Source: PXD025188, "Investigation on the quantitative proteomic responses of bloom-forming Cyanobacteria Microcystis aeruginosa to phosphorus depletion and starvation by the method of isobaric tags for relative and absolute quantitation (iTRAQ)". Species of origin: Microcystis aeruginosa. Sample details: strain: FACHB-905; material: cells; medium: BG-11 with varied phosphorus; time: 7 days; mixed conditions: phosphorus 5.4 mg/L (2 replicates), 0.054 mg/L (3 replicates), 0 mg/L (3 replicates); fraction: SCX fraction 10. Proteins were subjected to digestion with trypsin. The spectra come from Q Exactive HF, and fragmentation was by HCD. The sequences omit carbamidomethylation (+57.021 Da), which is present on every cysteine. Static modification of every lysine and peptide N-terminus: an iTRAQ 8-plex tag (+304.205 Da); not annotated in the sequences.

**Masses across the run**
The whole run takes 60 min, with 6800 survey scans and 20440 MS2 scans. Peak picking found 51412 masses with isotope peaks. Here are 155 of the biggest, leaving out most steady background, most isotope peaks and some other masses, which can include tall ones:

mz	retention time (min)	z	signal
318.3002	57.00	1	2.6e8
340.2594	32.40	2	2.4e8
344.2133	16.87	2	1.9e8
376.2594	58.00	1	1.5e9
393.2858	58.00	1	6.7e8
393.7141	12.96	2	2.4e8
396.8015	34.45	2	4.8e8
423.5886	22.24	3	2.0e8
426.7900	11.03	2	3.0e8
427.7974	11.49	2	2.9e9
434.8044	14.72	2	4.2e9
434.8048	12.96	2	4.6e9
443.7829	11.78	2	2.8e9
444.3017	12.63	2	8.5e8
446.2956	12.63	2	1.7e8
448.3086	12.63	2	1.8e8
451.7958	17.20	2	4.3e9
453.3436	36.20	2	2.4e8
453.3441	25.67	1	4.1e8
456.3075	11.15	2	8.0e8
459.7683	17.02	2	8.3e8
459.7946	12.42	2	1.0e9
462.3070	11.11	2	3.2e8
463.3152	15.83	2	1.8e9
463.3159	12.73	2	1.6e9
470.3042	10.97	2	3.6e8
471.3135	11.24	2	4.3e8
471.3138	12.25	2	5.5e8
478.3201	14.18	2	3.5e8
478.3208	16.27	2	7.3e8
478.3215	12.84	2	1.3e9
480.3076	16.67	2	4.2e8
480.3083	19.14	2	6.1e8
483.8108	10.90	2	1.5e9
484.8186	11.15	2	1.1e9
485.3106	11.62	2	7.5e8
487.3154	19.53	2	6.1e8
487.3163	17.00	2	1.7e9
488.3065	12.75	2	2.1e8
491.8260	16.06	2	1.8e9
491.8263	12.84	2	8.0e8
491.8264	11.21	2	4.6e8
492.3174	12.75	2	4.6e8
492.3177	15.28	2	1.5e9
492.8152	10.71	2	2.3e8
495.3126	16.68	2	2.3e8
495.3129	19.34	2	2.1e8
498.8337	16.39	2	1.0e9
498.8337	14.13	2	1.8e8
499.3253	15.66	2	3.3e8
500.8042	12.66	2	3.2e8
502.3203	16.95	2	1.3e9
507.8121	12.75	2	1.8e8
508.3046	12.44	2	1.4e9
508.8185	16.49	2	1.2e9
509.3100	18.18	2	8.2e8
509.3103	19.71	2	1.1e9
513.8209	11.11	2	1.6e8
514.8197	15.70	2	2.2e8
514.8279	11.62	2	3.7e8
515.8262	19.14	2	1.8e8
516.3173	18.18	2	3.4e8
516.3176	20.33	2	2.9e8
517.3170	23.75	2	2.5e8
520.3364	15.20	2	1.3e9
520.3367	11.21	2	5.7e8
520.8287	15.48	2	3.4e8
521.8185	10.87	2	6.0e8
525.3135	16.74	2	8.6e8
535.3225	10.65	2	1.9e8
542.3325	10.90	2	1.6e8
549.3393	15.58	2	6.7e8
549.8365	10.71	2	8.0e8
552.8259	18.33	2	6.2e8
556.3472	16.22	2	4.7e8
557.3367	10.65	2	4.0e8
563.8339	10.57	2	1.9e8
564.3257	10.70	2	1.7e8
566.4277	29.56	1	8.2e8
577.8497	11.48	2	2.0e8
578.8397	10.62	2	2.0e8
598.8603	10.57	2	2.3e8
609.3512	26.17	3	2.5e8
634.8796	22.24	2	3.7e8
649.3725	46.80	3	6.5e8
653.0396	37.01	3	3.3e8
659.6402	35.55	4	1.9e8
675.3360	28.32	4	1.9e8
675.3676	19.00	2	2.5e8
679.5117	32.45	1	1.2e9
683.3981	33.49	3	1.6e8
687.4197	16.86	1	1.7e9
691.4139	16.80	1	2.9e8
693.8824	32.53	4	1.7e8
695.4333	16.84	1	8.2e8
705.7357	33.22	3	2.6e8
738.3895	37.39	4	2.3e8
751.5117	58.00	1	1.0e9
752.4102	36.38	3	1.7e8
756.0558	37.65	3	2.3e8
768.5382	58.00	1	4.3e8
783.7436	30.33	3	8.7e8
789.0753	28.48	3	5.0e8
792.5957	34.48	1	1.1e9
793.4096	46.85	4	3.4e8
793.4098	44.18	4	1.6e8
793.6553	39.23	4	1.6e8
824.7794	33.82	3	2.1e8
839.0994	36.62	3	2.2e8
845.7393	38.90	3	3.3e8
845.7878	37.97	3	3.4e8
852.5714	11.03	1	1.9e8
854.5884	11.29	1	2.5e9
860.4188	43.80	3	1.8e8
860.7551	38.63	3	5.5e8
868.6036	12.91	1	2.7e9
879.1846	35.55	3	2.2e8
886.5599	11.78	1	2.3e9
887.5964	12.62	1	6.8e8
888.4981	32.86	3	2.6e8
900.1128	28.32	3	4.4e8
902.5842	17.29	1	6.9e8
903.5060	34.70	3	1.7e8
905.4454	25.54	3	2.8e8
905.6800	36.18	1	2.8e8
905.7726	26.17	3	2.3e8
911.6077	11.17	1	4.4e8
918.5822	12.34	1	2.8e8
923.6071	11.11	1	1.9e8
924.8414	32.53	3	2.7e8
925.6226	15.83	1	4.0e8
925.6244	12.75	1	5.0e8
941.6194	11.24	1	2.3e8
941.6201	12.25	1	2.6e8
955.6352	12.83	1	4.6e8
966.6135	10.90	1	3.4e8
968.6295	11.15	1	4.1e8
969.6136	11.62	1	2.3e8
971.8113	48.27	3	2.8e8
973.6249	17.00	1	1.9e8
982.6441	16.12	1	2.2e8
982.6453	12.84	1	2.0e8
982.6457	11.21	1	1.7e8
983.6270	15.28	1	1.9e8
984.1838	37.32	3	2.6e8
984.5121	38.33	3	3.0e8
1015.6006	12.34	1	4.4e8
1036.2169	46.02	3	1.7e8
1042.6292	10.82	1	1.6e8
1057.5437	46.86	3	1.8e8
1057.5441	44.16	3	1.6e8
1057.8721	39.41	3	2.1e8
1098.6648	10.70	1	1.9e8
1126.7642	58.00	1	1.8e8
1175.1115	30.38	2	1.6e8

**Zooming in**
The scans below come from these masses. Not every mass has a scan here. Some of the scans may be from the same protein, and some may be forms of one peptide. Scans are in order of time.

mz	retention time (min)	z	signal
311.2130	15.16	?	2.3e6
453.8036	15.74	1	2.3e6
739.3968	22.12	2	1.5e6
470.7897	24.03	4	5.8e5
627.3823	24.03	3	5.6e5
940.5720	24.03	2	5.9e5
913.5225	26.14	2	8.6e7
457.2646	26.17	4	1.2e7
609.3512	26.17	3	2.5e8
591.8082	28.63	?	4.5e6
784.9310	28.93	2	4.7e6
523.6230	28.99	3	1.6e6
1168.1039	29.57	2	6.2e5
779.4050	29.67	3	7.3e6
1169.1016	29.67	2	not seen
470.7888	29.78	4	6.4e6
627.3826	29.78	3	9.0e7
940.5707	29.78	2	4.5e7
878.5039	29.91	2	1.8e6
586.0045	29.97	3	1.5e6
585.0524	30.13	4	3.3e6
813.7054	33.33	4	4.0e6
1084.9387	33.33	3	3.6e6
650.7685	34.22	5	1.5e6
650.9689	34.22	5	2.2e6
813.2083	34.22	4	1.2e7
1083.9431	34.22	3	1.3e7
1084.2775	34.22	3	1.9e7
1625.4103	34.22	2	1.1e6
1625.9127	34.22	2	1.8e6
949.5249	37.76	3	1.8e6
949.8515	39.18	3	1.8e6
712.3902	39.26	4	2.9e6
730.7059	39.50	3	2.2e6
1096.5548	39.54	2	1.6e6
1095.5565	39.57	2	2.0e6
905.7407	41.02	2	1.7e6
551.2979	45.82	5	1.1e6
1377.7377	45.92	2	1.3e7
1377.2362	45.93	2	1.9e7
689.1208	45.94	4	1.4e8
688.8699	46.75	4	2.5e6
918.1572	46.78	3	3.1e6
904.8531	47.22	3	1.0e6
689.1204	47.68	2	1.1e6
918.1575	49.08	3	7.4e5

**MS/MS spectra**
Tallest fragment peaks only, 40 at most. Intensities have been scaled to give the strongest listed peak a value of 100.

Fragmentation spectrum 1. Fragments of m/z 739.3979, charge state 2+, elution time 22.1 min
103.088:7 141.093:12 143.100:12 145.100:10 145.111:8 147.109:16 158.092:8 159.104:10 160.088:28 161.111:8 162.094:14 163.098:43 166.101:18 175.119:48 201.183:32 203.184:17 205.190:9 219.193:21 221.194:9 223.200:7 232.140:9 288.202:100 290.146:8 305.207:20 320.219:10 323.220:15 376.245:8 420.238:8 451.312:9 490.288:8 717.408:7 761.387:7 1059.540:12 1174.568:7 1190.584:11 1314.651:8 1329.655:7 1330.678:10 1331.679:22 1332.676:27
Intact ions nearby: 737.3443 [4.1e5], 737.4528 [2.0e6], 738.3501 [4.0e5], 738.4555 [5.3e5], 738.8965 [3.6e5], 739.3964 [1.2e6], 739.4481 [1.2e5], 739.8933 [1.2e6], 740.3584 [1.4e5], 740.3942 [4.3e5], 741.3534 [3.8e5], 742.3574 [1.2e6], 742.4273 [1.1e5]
Top hit: ANLNASEADLR, 0.99
Fragment ions: 288.202 is y2; 175.119 is y1; 1190.584 is b9; 376.245 is b1; 158.092 is y1-NH3; 490.288 is b2; 717.408 is b4; 761.387 is y7

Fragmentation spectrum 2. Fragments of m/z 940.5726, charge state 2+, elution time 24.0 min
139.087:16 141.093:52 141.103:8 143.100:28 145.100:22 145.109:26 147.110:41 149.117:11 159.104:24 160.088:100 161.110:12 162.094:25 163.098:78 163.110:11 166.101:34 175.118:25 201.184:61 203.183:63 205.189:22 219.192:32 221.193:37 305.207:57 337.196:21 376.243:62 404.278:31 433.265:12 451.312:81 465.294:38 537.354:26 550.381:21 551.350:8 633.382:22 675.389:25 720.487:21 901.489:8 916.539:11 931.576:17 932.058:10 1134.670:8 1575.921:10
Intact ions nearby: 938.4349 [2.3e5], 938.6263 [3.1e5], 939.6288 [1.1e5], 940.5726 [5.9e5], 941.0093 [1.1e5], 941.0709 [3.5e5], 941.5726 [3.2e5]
Top hit: AASVISANAAGIVK, 0.90
Fragment ions: 451.312 is y1; 376.243 is b1; 633.382 is b4; 550.381 is y2; 720.487 is y4; 932.058 is prec-NH3++; 1134.670 is y9

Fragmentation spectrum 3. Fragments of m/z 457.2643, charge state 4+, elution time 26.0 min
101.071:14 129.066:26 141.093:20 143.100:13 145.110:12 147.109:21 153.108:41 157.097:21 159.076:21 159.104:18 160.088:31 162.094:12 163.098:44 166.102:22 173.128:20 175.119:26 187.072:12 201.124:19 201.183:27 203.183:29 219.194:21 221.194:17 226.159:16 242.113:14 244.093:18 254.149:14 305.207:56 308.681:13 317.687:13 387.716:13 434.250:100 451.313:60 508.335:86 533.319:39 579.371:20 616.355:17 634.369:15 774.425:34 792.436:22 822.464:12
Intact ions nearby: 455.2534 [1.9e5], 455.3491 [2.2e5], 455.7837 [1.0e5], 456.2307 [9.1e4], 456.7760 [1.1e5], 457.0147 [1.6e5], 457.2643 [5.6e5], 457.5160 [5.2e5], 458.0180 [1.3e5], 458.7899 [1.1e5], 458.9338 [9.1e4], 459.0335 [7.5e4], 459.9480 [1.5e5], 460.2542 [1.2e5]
Top hit: EVTASLVGADAGK, 0.99
Fragment ions: 434.250 is b1; 508.335 is y2; 451.313 is y1; 305.207 is cleaved tag; 533.319 is b2; 774.425 is b5-H2O; 129.066 is int GA; 792.436 is b5; 159.076 is int AS; 157.097 is int VG; 579.371 is y3; 244.093 is int GAD; 616.355 is b3-H2O; 226.159 is y1++; 634.369 is b3; 101.071 is int GA-CO; 822.464 is y6; 187.072 is int AD

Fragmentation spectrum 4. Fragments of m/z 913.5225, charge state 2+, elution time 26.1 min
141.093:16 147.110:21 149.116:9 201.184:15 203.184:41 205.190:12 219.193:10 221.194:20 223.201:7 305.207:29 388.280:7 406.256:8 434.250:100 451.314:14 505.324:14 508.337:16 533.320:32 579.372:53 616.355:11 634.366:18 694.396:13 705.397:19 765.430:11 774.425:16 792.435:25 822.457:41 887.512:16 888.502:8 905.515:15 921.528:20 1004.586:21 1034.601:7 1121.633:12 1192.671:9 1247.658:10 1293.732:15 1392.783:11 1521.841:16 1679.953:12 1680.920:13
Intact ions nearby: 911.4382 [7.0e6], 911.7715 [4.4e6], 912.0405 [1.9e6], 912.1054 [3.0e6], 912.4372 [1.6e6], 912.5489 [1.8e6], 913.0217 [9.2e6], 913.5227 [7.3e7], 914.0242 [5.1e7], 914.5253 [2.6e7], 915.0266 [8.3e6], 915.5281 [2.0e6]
The same neutral mass as scan 3, at another charge and at about the same time. Recurring here: scan 3's b1, b2, b3, b5, y1, y2, y3 and y6.
Top hit: EVTASLVGADAGK, 0.99
Fragment ions: 434.250 is b1; 579.372 is y3; 822.457 is y6; 533.320 is b2; 792.435 is b5; 1004.586 is b7; 921.528 is y7; 705.397 is b4; 634.366 is b3; 508.337 is y2; 774.425 is b5-H2O; 887.512 is b6-H2O; 905.515 is b6; 1293.732 is y11; 451.314 is y1; 505.324 is a2; 694.396 is y4; 1121.633 is y9; 1392.783 is y12; 616.355 is b3-H2O; 765.430 is y5; 1247.658 is b10; 1192.671 is y10; 406.256 is a1; 1034.601 is y8

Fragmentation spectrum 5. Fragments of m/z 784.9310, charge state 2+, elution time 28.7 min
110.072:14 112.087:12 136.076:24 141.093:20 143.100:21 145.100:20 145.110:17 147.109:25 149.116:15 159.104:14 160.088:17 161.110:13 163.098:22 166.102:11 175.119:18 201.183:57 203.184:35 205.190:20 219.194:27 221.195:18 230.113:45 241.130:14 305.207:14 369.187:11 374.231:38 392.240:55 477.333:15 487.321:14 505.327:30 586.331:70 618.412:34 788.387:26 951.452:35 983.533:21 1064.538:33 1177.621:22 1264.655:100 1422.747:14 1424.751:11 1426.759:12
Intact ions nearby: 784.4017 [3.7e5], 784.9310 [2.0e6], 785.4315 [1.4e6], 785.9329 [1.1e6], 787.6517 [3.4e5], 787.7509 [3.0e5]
Top hit: SLLYSDVTRPGG, 0.99
Fragment ions: 586.331 is y6; 392.240 is b1; 230.113 is y3; 951.452 is y9; 618.412 is b3; 1064.538 is y10; 505.327 is b2; 788.387 is y8; 136.076 is immonium Y; 1177.621 is y11; 983.533 is b6; 477.333 is a2; 487.321 is b2-H2O; 112.087 is immonium R-NH3; 369.187 is y4-NH3

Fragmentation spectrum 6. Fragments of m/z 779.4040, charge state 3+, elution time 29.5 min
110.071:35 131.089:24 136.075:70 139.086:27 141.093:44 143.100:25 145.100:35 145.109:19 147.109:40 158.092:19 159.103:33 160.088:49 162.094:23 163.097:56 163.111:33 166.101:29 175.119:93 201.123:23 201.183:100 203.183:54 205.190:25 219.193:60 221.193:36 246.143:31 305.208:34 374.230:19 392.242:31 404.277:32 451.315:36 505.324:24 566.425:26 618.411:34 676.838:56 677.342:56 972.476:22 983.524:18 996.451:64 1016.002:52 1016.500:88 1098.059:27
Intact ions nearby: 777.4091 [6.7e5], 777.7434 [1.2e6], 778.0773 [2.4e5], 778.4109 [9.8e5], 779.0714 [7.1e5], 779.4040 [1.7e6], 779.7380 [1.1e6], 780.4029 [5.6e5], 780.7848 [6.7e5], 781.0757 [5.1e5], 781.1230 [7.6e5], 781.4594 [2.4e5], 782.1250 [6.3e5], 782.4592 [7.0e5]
Top hit: SLLYSDVTRPGGNMYTTR isolated at M+1, 0.90
Fragment ions: 175.119 is y1; 136.075 is immonium Y; 996.451 is y9; 677.342 is y12++ iso1; 676.838 is y12++; 305.208 is cleaved tag; 618.411 is b3; 392.242 is b1; 505.324 is b2; 972.476 is y17++; 158.092 is y1-NH3; 983.524 is b6

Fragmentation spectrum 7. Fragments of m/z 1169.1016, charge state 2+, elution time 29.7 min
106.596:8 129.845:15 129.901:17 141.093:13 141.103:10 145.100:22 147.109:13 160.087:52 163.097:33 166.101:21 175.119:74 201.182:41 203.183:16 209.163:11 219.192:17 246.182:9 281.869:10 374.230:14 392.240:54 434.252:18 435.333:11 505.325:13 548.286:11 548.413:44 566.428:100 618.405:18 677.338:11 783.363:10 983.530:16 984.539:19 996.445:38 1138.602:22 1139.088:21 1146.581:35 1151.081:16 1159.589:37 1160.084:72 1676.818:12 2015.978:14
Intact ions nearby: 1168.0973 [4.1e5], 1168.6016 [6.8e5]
Top hit: SLLYSDVTRPGGNMYTTR isolated at M+2, 0.90
Fragment ions: 175.119 is y1; 1160.084 is prec-NH3++ iso1; 392.240 is b1; 996.445 is y9; 1159.589 is prec-NH3++; 984.539 is b6 iso1; 618.405 is b3; 983.530 is b6; 505.325 is b2

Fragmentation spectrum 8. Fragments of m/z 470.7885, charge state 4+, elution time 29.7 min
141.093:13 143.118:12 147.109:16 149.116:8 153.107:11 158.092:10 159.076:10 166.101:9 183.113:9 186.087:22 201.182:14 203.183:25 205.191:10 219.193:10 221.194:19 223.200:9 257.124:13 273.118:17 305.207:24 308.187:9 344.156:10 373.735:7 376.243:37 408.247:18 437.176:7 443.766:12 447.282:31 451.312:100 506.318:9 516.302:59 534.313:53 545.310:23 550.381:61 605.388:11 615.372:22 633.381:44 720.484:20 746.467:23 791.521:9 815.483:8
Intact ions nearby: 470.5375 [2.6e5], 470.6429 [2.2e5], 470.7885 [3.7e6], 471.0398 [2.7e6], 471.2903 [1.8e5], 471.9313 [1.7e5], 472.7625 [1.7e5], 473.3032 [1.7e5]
Same neutral mass as scan 2, in a different charge state, but 6 min later. Recurring here: scan 2's b1, b4, y1, y2 and y4.
Top hit: AASVISANAAGIVK, 0.99
Fragment ions: 451.312 is y1; 550.381 is y2; 516.302 is b3-H2O; 534.313 is b3; 633.381 is b4; 376.243 is b1; 447.282 is b2; 305.207 is cleaved tag; 746.467 is b5; 615.372 is b4-H2O; 186.087 is int AN; 720.484 is y4; 273.118 is int SAN; 257.124 is int ANA; 605.388 is a4; 158.092 is int AN-CO; 159.076 is int AS; 791.521 is y5; 506.318 is a3; 815.483 is b6-H2O

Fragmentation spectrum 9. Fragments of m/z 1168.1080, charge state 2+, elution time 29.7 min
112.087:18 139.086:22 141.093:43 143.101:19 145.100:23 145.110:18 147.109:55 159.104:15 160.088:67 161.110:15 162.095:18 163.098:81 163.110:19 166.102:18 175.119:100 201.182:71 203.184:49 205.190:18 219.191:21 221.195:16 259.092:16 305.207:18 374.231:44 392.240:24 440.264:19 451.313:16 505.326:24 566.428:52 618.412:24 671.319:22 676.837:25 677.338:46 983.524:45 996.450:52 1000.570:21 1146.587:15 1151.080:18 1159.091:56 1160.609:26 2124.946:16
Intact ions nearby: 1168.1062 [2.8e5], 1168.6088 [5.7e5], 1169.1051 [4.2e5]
Against scan 5, the neutral mass is about 766.35 Da heavier. Shared peaks include scan 5's b1, b2, b3 and b6. Moved by the same mass: that scan's y3 to 996.450 (y9 here).
Top hit: SLLYSDVTRPGGNMYTTR, 0.90
Fragment ions: 175.119 is y1; 1159.091 is prec-H2O++; 996.450 is y9; 983.524 is b6; 676.837 is y12++; 618.412 is b3; 505.326 is b2; 392.240 is b1; 671.319 is y5; 112.087 is immonium R-NH3

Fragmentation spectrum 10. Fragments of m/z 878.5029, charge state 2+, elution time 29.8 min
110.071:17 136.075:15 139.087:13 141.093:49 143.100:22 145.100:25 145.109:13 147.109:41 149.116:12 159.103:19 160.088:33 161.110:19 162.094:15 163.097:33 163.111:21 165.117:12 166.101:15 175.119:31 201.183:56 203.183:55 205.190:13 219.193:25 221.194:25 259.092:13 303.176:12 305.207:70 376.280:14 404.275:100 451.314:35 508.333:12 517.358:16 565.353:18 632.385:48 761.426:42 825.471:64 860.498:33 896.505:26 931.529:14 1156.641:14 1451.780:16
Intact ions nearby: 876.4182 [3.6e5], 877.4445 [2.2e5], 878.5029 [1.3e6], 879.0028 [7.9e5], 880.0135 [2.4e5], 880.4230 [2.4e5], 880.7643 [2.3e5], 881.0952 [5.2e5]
Top hit: VLDEVAPYGGK, 0.99
Fragment ions: 404.275 is b1; 305.207 is cleaved tag; 825.471 is y5; 632.385 is b3; 761.426 is b4; 451.314 is y1; 860.498 is b5; 896.505 is y6; 565.353 is y3; 517.358 is b2; 136.075 is immonium Y; 931.529 is b6; 376.280 is a1; 508.333 is y2

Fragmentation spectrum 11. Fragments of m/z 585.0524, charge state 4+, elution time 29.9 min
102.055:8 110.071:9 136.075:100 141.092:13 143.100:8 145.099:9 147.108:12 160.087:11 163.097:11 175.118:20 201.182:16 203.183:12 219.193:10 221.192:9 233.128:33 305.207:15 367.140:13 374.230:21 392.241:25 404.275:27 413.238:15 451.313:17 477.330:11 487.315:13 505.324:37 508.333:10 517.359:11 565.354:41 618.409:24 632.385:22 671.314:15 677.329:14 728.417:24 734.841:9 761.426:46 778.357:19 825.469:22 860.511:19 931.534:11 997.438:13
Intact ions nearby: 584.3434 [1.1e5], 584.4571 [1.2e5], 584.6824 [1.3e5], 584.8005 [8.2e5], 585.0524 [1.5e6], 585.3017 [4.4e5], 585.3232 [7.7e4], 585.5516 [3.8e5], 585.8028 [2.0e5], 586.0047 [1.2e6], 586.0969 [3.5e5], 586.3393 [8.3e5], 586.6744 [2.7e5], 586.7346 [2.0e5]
Top hit: SLLYSDVTRPGGN[+0.9840]MYTTR isolated at M+1, 0.60
Fragment ions: 136.075 is immonium Y; 505.324 is b2; 392.241 is b1; 618.409 is b3; 175.118 is y1; 778.357 is y14++; 671.314 is y5; 677.329 is y12++; 487.315 is b2-H2O; 997.438 is y9; 477.330 is a2; 734.841 is y13++

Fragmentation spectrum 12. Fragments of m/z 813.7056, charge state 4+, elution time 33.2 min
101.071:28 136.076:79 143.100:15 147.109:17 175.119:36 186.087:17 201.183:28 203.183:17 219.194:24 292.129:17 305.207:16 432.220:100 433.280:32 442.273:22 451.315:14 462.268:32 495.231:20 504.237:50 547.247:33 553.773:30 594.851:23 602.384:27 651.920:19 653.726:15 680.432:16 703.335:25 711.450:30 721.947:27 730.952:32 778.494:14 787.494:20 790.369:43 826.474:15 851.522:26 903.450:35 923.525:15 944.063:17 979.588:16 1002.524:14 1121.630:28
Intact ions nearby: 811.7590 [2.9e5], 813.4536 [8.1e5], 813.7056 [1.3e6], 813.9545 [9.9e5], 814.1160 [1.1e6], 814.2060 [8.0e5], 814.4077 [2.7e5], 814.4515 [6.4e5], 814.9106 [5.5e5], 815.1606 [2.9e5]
Top hit: QKPIQVGTIQGQAYQVISGVN[+0.9840]AGER isolated at M+1, 0.90
Fragment ions: 432.220 is y4; 136.076 is immonium Y; 790.369 is y8; 175.119 is y1; 903.450 is y9; 547.247 is y5; 730.952 is b8++; 101.071 is immonium Q; 721.947 is b8-H2O++; 602.384 is b5++; 851.522 is b10++; 703.335 is y7; 787.494 is b9++; 651.920 is b6++; 186.087 is int QG; 292.129 is int YQ; 944.063 is b12++; 979.588 is b13++; 680.432 is b7++; 778.494 is b9-H2O++; 1002.524 is y10

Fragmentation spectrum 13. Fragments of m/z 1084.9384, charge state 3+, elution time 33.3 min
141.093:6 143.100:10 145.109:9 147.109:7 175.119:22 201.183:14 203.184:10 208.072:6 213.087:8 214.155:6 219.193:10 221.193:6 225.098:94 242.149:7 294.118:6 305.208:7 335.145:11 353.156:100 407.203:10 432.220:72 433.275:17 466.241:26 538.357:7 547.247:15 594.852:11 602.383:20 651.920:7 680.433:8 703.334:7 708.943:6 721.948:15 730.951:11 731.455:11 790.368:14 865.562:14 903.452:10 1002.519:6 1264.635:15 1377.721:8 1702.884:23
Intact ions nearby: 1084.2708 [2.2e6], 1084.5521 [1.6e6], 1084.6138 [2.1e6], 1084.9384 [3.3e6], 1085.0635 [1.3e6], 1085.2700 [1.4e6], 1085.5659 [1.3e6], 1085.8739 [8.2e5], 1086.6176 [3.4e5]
Top hit: QKPIQVGTIQGQAYQVISGVN[+0.9840]AGER isolated at M+2, 0.90
Fragment ions: 432.220 is y4; 175.119 is y1; 602.383 is b5++; 433.275 is b1; 547.247 is y5; 721.948 is b8-H2O++; 865.562 is b2; 790.368 is y8; 731.455 is b8++ iso1; 730.951 is b8++; 903.452 is y9; 680.433 is b7++; 538.357 is b4++; 651.920 is b6++; 703.334 is y7; 1002.519 is y10

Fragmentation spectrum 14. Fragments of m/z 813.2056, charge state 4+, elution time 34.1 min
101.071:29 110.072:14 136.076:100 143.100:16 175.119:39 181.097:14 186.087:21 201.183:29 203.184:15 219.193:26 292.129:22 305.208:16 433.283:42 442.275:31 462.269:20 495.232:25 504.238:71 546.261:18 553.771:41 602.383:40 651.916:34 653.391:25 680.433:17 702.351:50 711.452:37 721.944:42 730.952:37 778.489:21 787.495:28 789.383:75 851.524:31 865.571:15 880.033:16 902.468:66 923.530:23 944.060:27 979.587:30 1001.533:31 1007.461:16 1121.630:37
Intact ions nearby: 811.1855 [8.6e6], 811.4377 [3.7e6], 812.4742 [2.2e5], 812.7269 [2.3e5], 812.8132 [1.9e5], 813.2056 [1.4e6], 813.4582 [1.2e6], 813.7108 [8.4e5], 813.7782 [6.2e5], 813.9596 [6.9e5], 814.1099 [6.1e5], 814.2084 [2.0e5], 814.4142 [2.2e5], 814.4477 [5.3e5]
Top hit: QKPIQVGTIQGQAYQVISGVNAGER, 0.99
Fragment ions: 136.076 is immonium Y; 789.383 is y8; 902.468 is y9; 702.351 is y7; 433.283 is b2++; 721.944 is b8-H2O++; 602.383 is b5++; 175.119 is y1; 730.952 is b8++; 651.916 is b6++; 1001.533 is y10; 851.524 is b10++; 979.587 is b13++; 101.071 is immonium Q; 787.495 is b9++; 944.060 is b12++; 292.129 is int YQ; 778.489 is b9-H2O++; 186.087 is int QG; 546.261 is y5; 680.433 is b7++; 880.033 is b11++; 865.571 is b2; 181.097 is y3++

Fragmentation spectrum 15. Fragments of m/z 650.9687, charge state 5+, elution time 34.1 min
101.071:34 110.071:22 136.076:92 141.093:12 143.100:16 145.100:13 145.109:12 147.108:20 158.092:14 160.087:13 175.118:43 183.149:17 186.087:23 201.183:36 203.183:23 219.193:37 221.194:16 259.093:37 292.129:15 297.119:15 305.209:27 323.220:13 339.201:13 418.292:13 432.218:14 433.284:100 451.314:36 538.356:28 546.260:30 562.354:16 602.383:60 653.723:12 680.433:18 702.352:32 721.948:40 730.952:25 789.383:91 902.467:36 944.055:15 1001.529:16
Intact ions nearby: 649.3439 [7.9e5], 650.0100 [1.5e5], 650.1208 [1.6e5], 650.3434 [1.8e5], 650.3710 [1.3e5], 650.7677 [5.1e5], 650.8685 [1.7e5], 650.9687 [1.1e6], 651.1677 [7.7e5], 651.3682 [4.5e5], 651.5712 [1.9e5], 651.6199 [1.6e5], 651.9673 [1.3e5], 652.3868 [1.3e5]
Top hit: QKPIQVGTIQGQAYQVISGVNAGER isolated at M+1, 0.95
Fragment ions: 433.284 is b2++; 136.076 is immonium Y; 789.383 is y8; 602.383 is b5++; 175.118 is y1; 721.948 is b8-H2O++; 902.467 is y9; 101.071 is immonium Q; 702.352 is y7; 546.260 is y5; 538.356 is b4++; 305.209 is cleaved tag; 730.952 is b8++; 186.087 is int QG; 680.433 is b7++; 1001.529 is y10; 292.129 is int YQ; 944.055 is b12++; 158.092 is y1-NH3; 432.218 is y4; 339.201 is int PIQ

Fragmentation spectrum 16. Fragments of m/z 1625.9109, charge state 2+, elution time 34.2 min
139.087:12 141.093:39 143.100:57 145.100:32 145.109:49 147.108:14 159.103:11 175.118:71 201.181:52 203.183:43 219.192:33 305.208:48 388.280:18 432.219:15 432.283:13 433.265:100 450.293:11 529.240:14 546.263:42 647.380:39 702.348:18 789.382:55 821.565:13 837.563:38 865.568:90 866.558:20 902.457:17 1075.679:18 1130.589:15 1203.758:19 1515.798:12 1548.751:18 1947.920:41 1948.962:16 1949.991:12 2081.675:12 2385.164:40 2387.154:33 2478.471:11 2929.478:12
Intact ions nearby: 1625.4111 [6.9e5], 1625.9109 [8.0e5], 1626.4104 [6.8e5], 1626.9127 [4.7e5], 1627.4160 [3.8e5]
Top hit: QKPIQVGTIQGQAYQVISGVNAGER isolated at M+1, 0.75; else QKPIQVGTIQ[+0.9840]GQAYQVISGVNAGER, 0.10
Fragment ions under the best match: 433.265 is b1; 865.568 is b2; 175.118 is y1; 789.382 is y8; 305.208 is cleaved tag; 546.263 is y5; 837.563 is a2; 1203.758 is b5; 1548.751 is y15; 702.348 is y7; 902.457 is y9; 432.219 is y4; 529.240 is y5-NH3

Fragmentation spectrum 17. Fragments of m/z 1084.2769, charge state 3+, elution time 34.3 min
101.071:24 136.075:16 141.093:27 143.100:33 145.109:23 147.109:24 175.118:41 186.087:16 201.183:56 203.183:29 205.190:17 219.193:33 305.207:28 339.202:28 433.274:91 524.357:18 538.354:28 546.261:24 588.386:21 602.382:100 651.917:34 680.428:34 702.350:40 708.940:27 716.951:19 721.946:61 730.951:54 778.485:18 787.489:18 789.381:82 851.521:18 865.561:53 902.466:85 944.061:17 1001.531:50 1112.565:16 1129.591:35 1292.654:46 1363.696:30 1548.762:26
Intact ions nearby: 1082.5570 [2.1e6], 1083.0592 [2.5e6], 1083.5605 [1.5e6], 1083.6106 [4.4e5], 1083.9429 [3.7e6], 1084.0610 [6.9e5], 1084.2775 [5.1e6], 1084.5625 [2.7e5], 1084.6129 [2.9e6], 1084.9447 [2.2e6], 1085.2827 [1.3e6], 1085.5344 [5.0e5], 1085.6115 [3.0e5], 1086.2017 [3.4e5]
Top hit: QKPIQVGTIQGQAYQVISGVNAGER isolated at M+1, 0.99
Fragment ions: 602.382 is b5++; 433.274 is b1; 902.466 is y9; 789.381 is y8; 721.946 is b8-H2O++; 730.951 is b8++; 865.561 is b2; 1001.531 is y10; 1292.654 is y12; 175.118 is y1; 702.350 is y7; 1129.591 is y11; 680.428 is b7++; 651.917 is b6++; 1363.696 is y13; 339.202 is int PIQ; 538.354 is b4++; 1548.762 is y15; 101.071 is immonium Q; 546.261 is y5; 787.489 is b9++; 851.521 is b10++; 778.485 is b9-H2O++; 944.061 is b12++; 136.075 is immonium Y; 1112.565 is y11-NH3; 186.087 is int QG

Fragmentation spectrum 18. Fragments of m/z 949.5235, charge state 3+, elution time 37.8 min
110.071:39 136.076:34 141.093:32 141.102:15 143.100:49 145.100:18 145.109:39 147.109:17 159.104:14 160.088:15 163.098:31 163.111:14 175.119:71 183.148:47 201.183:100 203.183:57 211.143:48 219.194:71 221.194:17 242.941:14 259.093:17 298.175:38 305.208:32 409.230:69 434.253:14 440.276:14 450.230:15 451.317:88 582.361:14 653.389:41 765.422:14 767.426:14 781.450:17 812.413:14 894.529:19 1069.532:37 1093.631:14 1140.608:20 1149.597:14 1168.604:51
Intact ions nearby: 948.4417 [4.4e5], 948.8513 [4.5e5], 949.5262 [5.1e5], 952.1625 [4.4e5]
Top hit: ETYNSLGVPISSTVQAIQAMK isolated at M+1, 0.99
Fragment ions: 451.317 is y1; 1168.604 is b8; 653.389 is y3; 298.175 is int PIS; 1069.532 is b7; 136.076 is immonium Y; 1140.608 is a8; 894.529 is y5; 781.450 is y4; 582.361 is y2; 812.413 is b4; 434.253 is b1; 1093.631 is y7

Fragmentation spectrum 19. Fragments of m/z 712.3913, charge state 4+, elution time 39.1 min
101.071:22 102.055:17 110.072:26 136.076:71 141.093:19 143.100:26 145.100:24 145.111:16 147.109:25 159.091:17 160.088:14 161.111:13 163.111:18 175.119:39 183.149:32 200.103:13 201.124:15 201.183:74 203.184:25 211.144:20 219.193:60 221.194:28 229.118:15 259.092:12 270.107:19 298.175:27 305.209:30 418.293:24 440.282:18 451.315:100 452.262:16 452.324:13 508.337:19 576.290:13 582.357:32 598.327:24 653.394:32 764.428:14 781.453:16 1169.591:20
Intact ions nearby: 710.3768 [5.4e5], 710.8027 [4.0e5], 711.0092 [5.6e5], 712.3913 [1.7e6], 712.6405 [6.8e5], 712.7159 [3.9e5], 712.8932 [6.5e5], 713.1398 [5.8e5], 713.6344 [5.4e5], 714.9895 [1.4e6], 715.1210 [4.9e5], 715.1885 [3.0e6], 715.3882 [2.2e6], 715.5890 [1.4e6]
Top hit: ETYN[+0.9840]SLGVPISSTVQAIQAMK, 0.70; else ETYNSLGVPISSTVQAIQAMK isolated at M+1, 0.05
Fragment ions under the best match: 451.315 is y1; 136.076 is immonium Y; 653.394 is y3; 582.357 is y2; 305.209 is cleaved tag; 298.175 is int PIS; 101.071 is immonium Q; 1169.591 is b8; 102.055 is immonium E; 781.453 is y4; 764.428 is y4-NH3

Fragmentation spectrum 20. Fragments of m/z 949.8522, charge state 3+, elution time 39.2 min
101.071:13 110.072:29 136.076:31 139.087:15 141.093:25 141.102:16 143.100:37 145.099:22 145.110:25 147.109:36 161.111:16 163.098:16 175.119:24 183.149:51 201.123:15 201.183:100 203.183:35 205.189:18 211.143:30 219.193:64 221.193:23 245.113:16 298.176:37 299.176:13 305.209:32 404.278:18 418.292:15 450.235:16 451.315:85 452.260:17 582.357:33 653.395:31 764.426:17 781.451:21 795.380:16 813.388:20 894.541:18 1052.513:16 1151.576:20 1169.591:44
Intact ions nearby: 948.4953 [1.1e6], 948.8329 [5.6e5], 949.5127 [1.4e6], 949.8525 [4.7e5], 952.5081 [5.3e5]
Top hit: ETYN[+0.9840]SLGVPISSTVQAIQAMK isolated at M+1, 0.90
Fragment ions: 451.315 is y1; 1169.591 is b8; 298.176 is int PIS; 582.357 is y2; 305.209 is cleaved tag; 653.395 is y3; 136.076 is immonium Y; 781.451 is y4; 813.388 is b4; 1151.576 is b8-H2O; 894.541 is y5; 764.426 is y4-NH3; 795.380 is b4-H2O; 1052.513 is b7-H2O; 101.071 is immonium Q

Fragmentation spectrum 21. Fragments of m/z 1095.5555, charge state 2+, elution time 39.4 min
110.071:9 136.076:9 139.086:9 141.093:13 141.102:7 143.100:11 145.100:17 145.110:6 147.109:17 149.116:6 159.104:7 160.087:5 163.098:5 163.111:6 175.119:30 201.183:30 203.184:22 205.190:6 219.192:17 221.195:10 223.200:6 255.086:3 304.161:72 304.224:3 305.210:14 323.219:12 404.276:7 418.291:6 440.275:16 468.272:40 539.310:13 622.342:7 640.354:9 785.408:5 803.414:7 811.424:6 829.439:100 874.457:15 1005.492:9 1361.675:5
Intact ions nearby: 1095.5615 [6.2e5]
Top hit: YATYAMLAGDPSILDER, 0.99
Fragment ions: 829.439 is y7; 304.161 is y2; 468.272 is b1; 175.119 is y1; 440.275 is a1; 874.457 is b5; 305.210 is cleaved tag; 539.310 is b2; 136.076 is immonium Y; 1005.492 is b6; 640.354 is b3; 803.414 is b4; 622.342 is b3-H2O; 811.424 is y7-H2O; 785.408 is b4-H2O; 1361.675 is b10

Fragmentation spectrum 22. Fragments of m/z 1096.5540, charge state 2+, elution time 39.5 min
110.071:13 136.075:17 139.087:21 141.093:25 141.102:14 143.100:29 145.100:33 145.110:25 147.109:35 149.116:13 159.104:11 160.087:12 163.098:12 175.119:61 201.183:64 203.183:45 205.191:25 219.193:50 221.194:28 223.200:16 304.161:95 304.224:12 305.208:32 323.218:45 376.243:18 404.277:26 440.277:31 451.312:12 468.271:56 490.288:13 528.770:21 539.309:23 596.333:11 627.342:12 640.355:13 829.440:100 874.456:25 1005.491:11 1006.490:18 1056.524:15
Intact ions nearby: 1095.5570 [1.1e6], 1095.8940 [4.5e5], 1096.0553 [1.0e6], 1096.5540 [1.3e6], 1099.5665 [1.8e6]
Top hit: YATYAMLAGDPSILDER isolated at M+2, 0.99
Fragment ions: 829.440 is y7; 304.161 is y2; 175.119 is y1; 468.271 is b1; 305.208 is cleaved tag; 440.277 is a1; 874.456 is b5; 539.309 is b2; 1006.490 is b6 iso1; 136.075 is immonium Y; 640.355 is b3; 627.342 is y5-H2O; 1005.491 is b6

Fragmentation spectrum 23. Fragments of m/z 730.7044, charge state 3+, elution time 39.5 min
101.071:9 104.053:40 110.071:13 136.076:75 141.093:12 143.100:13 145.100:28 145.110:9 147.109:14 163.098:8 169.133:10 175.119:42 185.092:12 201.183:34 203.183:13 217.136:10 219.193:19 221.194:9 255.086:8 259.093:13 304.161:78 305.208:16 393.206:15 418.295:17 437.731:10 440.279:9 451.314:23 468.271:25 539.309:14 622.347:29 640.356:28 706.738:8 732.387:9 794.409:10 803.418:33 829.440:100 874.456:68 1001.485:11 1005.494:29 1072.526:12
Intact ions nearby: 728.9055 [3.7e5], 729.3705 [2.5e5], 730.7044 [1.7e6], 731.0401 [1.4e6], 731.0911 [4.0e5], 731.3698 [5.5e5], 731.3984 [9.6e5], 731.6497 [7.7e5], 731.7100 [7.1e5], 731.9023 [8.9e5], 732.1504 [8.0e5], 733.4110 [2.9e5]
The same neutral mass as scan 21, at another charge and at about the same time. The peaks in common include scan 21's b2, b3, b4, b5, b6, y1, y2 and y7.
Top hit: YATYAMLAGDPSILDER, 0.99
Fragment ions: 829.440 is y7; 304.161 is y2; 136.076 is immonium Y; 874.456 is b5; 175.119 is y1; 104.053 is immonium M; 803.418 is b4; 1005.494 is b6; 622.347 is b3-H2O; 640.356 is b3; 468.271 is b1; 539.309 is b2; 1072.526 is y10; 185.092 is int PS; 1001.485 is y9; 440.279 is a1; 732.387 is y6

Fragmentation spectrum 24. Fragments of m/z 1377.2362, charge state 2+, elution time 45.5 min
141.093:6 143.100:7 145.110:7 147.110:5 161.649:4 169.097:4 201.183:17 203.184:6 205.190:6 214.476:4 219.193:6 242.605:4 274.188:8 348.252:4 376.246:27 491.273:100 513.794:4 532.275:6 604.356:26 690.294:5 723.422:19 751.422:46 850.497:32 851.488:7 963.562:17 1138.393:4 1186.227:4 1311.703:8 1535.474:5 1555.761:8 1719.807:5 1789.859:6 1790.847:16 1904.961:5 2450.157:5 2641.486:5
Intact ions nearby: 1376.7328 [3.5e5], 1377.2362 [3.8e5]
Top hit: ADLFVIAYEDEFKAEEVR isolated at M+1, 0.99
Fragment ions: 491.273 is b2; 751.422 is b4; 850.497 is b5; 376.246 is b1; 604.356 is b3; 963.562 is b6; 1311.703 is y8; 274.188 is y2; 1555.761 is y10; 1789.859 is y12; 532.275 is y4; 348.252 is a1

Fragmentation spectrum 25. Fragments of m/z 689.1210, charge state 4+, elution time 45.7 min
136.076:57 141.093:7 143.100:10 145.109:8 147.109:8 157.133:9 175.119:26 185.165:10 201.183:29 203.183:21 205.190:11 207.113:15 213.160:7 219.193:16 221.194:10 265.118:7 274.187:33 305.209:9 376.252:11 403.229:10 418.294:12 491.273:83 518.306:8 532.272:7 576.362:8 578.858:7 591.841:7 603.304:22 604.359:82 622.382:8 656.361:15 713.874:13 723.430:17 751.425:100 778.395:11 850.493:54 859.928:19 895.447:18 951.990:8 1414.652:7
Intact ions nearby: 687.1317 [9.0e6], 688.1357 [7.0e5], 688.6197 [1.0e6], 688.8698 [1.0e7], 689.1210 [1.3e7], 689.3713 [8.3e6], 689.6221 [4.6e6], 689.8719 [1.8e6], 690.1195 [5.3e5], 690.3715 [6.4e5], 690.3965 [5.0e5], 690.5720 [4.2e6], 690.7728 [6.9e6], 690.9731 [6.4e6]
Top hit: ADLFVIAYEDEFKAEEVR isolated at M+1, 0.99
Fragment ions: 751.425 is b4; 491.273 is b2; 604.359 is b3; 136.076 is immonium Y; 850.493 is b5; 274.187 is y2; 175.119 is y1; 603.304 is y5; 859.928 is y11++; 895.447 is y12++; 723.430 is a4; 656.361 is y8++; 713.874 is y9++; 376.252 is b1; 778.395 is y10++; 185.165 is int VI-CO; 403.229 is y3; 305.209 is cleaved tag; 951.990 is y13++; 518.306 is y6++; 576.362 is a3; 213.160 is int VI; 532.272 is y4; 591.841 is y7++

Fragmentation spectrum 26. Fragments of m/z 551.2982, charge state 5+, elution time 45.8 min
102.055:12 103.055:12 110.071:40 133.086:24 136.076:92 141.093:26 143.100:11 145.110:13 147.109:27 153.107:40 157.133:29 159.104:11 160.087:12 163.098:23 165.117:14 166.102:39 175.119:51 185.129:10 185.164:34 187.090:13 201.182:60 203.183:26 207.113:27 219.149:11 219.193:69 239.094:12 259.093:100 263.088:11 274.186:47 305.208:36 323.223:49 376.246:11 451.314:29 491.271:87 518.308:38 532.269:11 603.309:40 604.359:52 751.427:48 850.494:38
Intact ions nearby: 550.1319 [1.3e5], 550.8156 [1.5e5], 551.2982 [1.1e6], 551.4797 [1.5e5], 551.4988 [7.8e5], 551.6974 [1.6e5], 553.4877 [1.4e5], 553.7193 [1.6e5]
Top hit: ADLFVIAYEDEFKAEEVR, 0.99
Fragment ions: 136.076 is immonium Y; 491.271 is b2; 604.359 is b3; 175.119 is y1; 751.427 is b4; 274.186 is y2; 603.309 is y5; 518.308 is y6++; 850.494 is b5; 102.055 is immonium E; 376.246 is b1; 532.269 is y4

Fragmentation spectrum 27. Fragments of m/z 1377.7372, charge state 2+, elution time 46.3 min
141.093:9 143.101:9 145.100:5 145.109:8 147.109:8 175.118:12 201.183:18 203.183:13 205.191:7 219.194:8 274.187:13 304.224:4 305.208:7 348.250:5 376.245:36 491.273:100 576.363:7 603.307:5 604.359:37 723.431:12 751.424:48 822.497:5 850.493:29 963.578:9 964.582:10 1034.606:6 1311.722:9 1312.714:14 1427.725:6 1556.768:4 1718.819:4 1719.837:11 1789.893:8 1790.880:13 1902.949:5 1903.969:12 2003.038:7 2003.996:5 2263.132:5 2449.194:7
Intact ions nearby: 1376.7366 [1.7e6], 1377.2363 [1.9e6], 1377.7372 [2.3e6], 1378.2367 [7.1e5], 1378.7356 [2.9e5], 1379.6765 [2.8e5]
Top hit: ADLFVIAYEDEFKAEEVR isolated at M+2, 0.99
Fragment ions: 491.273 is b2; 751.424 is b4; 604.359 is b3; 376.245 is b1; 850.493 is b5; 1312.714 is y8 iso1; 274.187 is y2; 723.431 is a4; 175.118 is y1; 964.582 is b6 iso1; 1311.722 is y8; 963.578 is b6; 1789.893 is y12; 576.363 is a3; 1034.606 is b7; 1902.949 is y13; 348.250 is a1; 603.307 is y5; 822.497 is a5

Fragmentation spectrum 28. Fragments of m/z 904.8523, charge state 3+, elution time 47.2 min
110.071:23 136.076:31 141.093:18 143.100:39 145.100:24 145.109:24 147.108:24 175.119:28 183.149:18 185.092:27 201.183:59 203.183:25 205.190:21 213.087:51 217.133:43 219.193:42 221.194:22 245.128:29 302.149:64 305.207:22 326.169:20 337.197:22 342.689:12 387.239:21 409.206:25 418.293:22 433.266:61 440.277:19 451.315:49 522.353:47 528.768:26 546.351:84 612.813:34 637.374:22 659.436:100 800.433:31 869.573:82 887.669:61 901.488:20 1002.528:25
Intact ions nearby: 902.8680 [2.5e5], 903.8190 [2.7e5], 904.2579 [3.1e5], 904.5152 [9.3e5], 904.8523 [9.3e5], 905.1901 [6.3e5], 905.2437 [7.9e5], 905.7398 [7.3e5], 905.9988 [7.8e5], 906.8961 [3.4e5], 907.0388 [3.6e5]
Top hit: QILPIPDLTPFGLTTYDAK isolated at M+1, 0.99
Fragment ions: 659.436 is b3; 546.351 is b2; 869.573 is b5; 302.149 is int PFG; 433.266 is b1; 451.315 is y1; 522.353 is y2; 136.076 is immonium Y; 800.433 is y4; 1002.528 is y6; 637.374 is y3; 326.169 is int IPD; 901.488 is y5

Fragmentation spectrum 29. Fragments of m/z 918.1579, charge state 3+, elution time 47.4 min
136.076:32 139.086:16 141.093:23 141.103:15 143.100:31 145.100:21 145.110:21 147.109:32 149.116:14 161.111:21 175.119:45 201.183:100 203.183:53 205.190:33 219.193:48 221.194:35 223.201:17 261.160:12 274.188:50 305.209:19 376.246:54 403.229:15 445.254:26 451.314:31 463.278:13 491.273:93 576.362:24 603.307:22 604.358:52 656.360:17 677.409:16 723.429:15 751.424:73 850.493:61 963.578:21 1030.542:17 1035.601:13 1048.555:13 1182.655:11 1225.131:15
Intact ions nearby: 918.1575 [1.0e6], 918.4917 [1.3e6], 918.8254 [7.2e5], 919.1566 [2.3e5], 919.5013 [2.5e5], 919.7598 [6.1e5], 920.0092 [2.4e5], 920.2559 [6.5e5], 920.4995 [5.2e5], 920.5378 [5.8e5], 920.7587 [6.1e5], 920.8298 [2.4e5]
The same neutral mass as scan 26, in a different charge state, but 2 min later. Shared peaks include scan 26's b1, b2, b3, b4, b5, y1, y2 and y5.
Top hit: ADLFVIAYEDEFKAEEVR, 0.99
Fragment ions: 491.273 is b2; 751.424 is b4; 850.493 is b5; 376.246 is b1; 604.358 is b3; 274.188 is y2; 175.119 is y1; 136.076 is immonium Y; 576.362 is a3; 603.307 is y5; 963.578 is b6; 305.209 is cleaved tag; 656.360 is y8++; 403.229 is y3; 723.429 is a4; 1035.601 is y6; 463.278 is a2; 261.160 is int LF

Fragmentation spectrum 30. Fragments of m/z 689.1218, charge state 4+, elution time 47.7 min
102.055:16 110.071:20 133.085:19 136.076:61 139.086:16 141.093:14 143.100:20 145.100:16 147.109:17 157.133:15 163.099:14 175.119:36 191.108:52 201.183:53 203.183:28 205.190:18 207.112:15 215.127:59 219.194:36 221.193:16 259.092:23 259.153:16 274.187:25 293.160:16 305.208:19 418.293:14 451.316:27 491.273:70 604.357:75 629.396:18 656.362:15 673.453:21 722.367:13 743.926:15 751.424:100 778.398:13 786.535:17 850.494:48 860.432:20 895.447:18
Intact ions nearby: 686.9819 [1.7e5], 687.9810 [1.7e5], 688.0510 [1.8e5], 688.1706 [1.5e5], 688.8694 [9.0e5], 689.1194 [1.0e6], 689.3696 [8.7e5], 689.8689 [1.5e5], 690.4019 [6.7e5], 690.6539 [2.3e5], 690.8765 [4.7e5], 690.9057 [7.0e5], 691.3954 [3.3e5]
Top hit: ADLFVIAYEDEFKAEEVR isolated at M+1, 0.99
Fragment ions: 751.424 is b4; 604.357 is b3; 491.273 is b2; 136.076 is immonium Y; 850.494 is b5; 175.119 is y1; 274.187 is y2; 259.092 is int EE; 895.447 is y12++; 102.055 is immonium E; 656.362 is y8++; 778.398 is y10++

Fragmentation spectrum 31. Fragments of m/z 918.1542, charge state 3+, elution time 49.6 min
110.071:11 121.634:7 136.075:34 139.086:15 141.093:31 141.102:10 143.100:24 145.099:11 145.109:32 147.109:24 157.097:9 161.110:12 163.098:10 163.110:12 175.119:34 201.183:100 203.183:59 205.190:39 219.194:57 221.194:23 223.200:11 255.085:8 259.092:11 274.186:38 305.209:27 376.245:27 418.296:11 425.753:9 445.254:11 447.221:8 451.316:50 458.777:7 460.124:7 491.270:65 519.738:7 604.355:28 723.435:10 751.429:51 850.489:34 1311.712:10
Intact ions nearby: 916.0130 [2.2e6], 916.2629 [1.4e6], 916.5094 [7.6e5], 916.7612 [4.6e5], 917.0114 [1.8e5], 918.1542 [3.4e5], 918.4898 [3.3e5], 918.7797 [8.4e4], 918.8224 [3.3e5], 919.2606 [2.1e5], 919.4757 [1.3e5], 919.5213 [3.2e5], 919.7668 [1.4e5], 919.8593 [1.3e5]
Same precursor as scan 29, but 2 min later. The peaks in common include scan 29's b1, b2, b3, b4, b5, y1 and y2.
Top hit: ADLFVIAYEDEFKAEEVR, 0.90
Fragment ions: 491.270 is b2; 751.429 is b4; 274.186 is y2; 850.489 is b5; 175.119 is y1; 136.075 is immonium Y; 604.355 is b3; 376.245 is b1; 305.209 is cleaved tag; 1311.712 is y8

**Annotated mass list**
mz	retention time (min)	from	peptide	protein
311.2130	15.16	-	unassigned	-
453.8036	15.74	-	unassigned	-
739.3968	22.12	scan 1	ANLNASEADLR	Putative HlyD family secretion protein (B0JR43)
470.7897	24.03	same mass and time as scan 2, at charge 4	AASVISANAAGIVK	apcB
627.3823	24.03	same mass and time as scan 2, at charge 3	AASVISANAAGIVK	apcB
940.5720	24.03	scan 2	AASVISANAAGIVK	apcB
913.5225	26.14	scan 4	EVTASLVGADAGK	apcB
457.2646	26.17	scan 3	EVTASLVGADAGK	apcB
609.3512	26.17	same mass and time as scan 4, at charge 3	EVTASLVGADAGK	apcB
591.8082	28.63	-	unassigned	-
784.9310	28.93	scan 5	SLLYSDVTRPGG	apcB
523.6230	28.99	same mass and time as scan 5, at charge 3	SLLYSDVTRPGG	apcB
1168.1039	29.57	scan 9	SLLYSDVTRPGGNMYTTR	apcB
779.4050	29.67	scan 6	SLLYSDVTRPGGNMYTTR isolated at M+1	apcB
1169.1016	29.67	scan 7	SLLYSDVTRPGGNMYTTR isolated at M+2	apcB
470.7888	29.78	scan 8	AASVISANAAGIVK	apcB
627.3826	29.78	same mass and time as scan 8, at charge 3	AASVISANAAGIVK	apcB
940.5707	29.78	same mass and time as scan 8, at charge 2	AASVISANAAGIVK	apcB
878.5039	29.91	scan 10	VLDEVAPYGGK	Membrane protein of uknown function UCP014873 (B0JJ32)
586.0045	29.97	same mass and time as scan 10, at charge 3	VLDEVAPYGGK	Membrane protein of uknown function UCP014873 (B0JJ32)
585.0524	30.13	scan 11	SLLYSDVTRPGGN[+0.9840]MYTTR isolated at M+1 (uncertain)	apcB, if the peptide is right
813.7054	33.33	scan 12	QKPIQVGTIQGQAYQVISGVN[+0.9840]AGER isolated at M+1	Putative HlyD family secretion protein (B0JR43)
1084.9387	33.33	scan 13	QKPIQVGTIQGQAYQVISGVN[+0.9840]AGER isolated at M+2	Putative HlyD family secretion protein (B0JR43)
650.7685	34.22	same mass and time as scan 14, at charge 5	QKPIQVGTIQGQAYQVISGVNAGER	Putative HlyD family secretion protein (B0JR43)
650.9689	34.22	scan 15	QKPIQVGTIQGQAYQVISGVNAGER isolated at M+1	Putative HlyD family secretion protein (B0JR43)
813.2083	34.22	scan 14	QKPIQVGTIQGQAYQVISGVNAGER	Putative HlyD family secretion protein (B0JR43)
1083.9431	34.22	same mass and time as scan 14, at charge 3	QKPIQVGTIQGQAYQVISGVNAGER	Putative HlyD family secretion protein (B0JR43)
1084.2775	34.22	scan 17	QKPIQVGTIQGQAYQVISGVNAGER isolated at M+1	Putative HlyD family secretion protein (B0JR43)
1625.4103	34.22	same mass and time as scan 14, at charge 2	QKPIQVGTIQGQAYQVISGVNAGER	Putative HlyD family secretion protein (B0JR43)
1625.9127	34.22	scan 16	QKPIQVGTIQGQAYQVISGVNAGER isolated at M+1 (uncertain)	Putative HlyD family secretion protein (B0JR43)
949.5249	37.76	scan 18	ETYNSLGVPISSTVQAIQAMK isolated at M+1	apcB
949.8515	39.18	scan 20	ETYN[+0.9840]SLGVPISSTVQAIQAMK isolated at M+1	apcB
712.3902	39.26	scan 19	ETYN[+0.9840]SLGVPISSTVQAIQAMK (uncertain)	apcB, if the peptide is right
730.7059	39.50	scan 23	YATYAMLAGDPSILDER	apcB
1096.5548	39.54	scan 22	YATYAMLAGDPSILDER isolated at M+2	apcB
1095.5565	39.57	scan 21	YATYAMLAGDPSILDER	apcB
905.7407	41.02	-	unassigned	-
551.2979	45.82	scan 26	ADLFVIAYEDEFKAEEVR	Membrane protein of uknown function UCP014873 (B0JJ32)
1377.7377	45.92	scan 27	ADLFVIAYEDEFKAEEVR isolated at M+2	Membrane protein of uknown function UCP014873 (B0JJ32)
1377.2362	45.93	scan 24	ADLFVIAYEDEFKAEEVR isolated at M+1	Membrane protein of uknown function UCP014873 (B0JJ32)
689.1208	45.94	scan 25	ADLFVIAYEDEFKAEEVR isolated at M+1	Membrane protein of uknown function UCP014873 (B0JJ32)
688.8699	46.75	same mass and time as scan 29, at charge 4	ADLFVIAYEDEFKAEEVR	Membrane protein of uknown function UCP014873 (B0JJ32)
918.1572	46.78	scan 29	ADLFVIAYEDEFKAEEVR	Membrane protein of uknown function UCP014873 (B0JJ32)
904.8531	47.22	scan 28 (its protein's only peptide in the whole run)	QILPIPDLTPFGLTTYDAK isolated at M+1	Arylsulfatase like (B0JJY6) (rests on one peptide)
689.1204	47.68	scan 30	ADLFVIAYEDEFKAEEVR isolated at M+1	Membrane protein of uknown function UCP014873 (B0JJ32)
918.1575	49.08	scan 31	ADLFVIAYEDEFKAEEVR	Membrane protein of uknown function UCP014873 (B0JJ32)

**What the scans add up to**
- Scans 1, 12, 13, 14, 15, 16 and 17: 2 peptides of Putative HlyD family secretion protein (MAE_40900, B0JR43). These scans cover residues 117-127 and 441-465 of its 485 residues.
- Scans 2, 3, 4, 5, 6, 7, 8, 9, 18, 20, 21, 22 and 23: 6 peptides of Allophycocyanin beta subunit (apcB, B0JRU8). These scans cover residues 40-53, 59-76, 91-107 and 114-147 of its 161 residues. Scans 11 and 19 may belong here too.
- Scans 10, 24, 25, 26, 27, 29, 30 and 31: 2 peptides of Membrane protein of uknown function UCP014873 (MAE_59180, B0JJ32). These scans cover residues 2-19 and 130-140 of its 168 residues.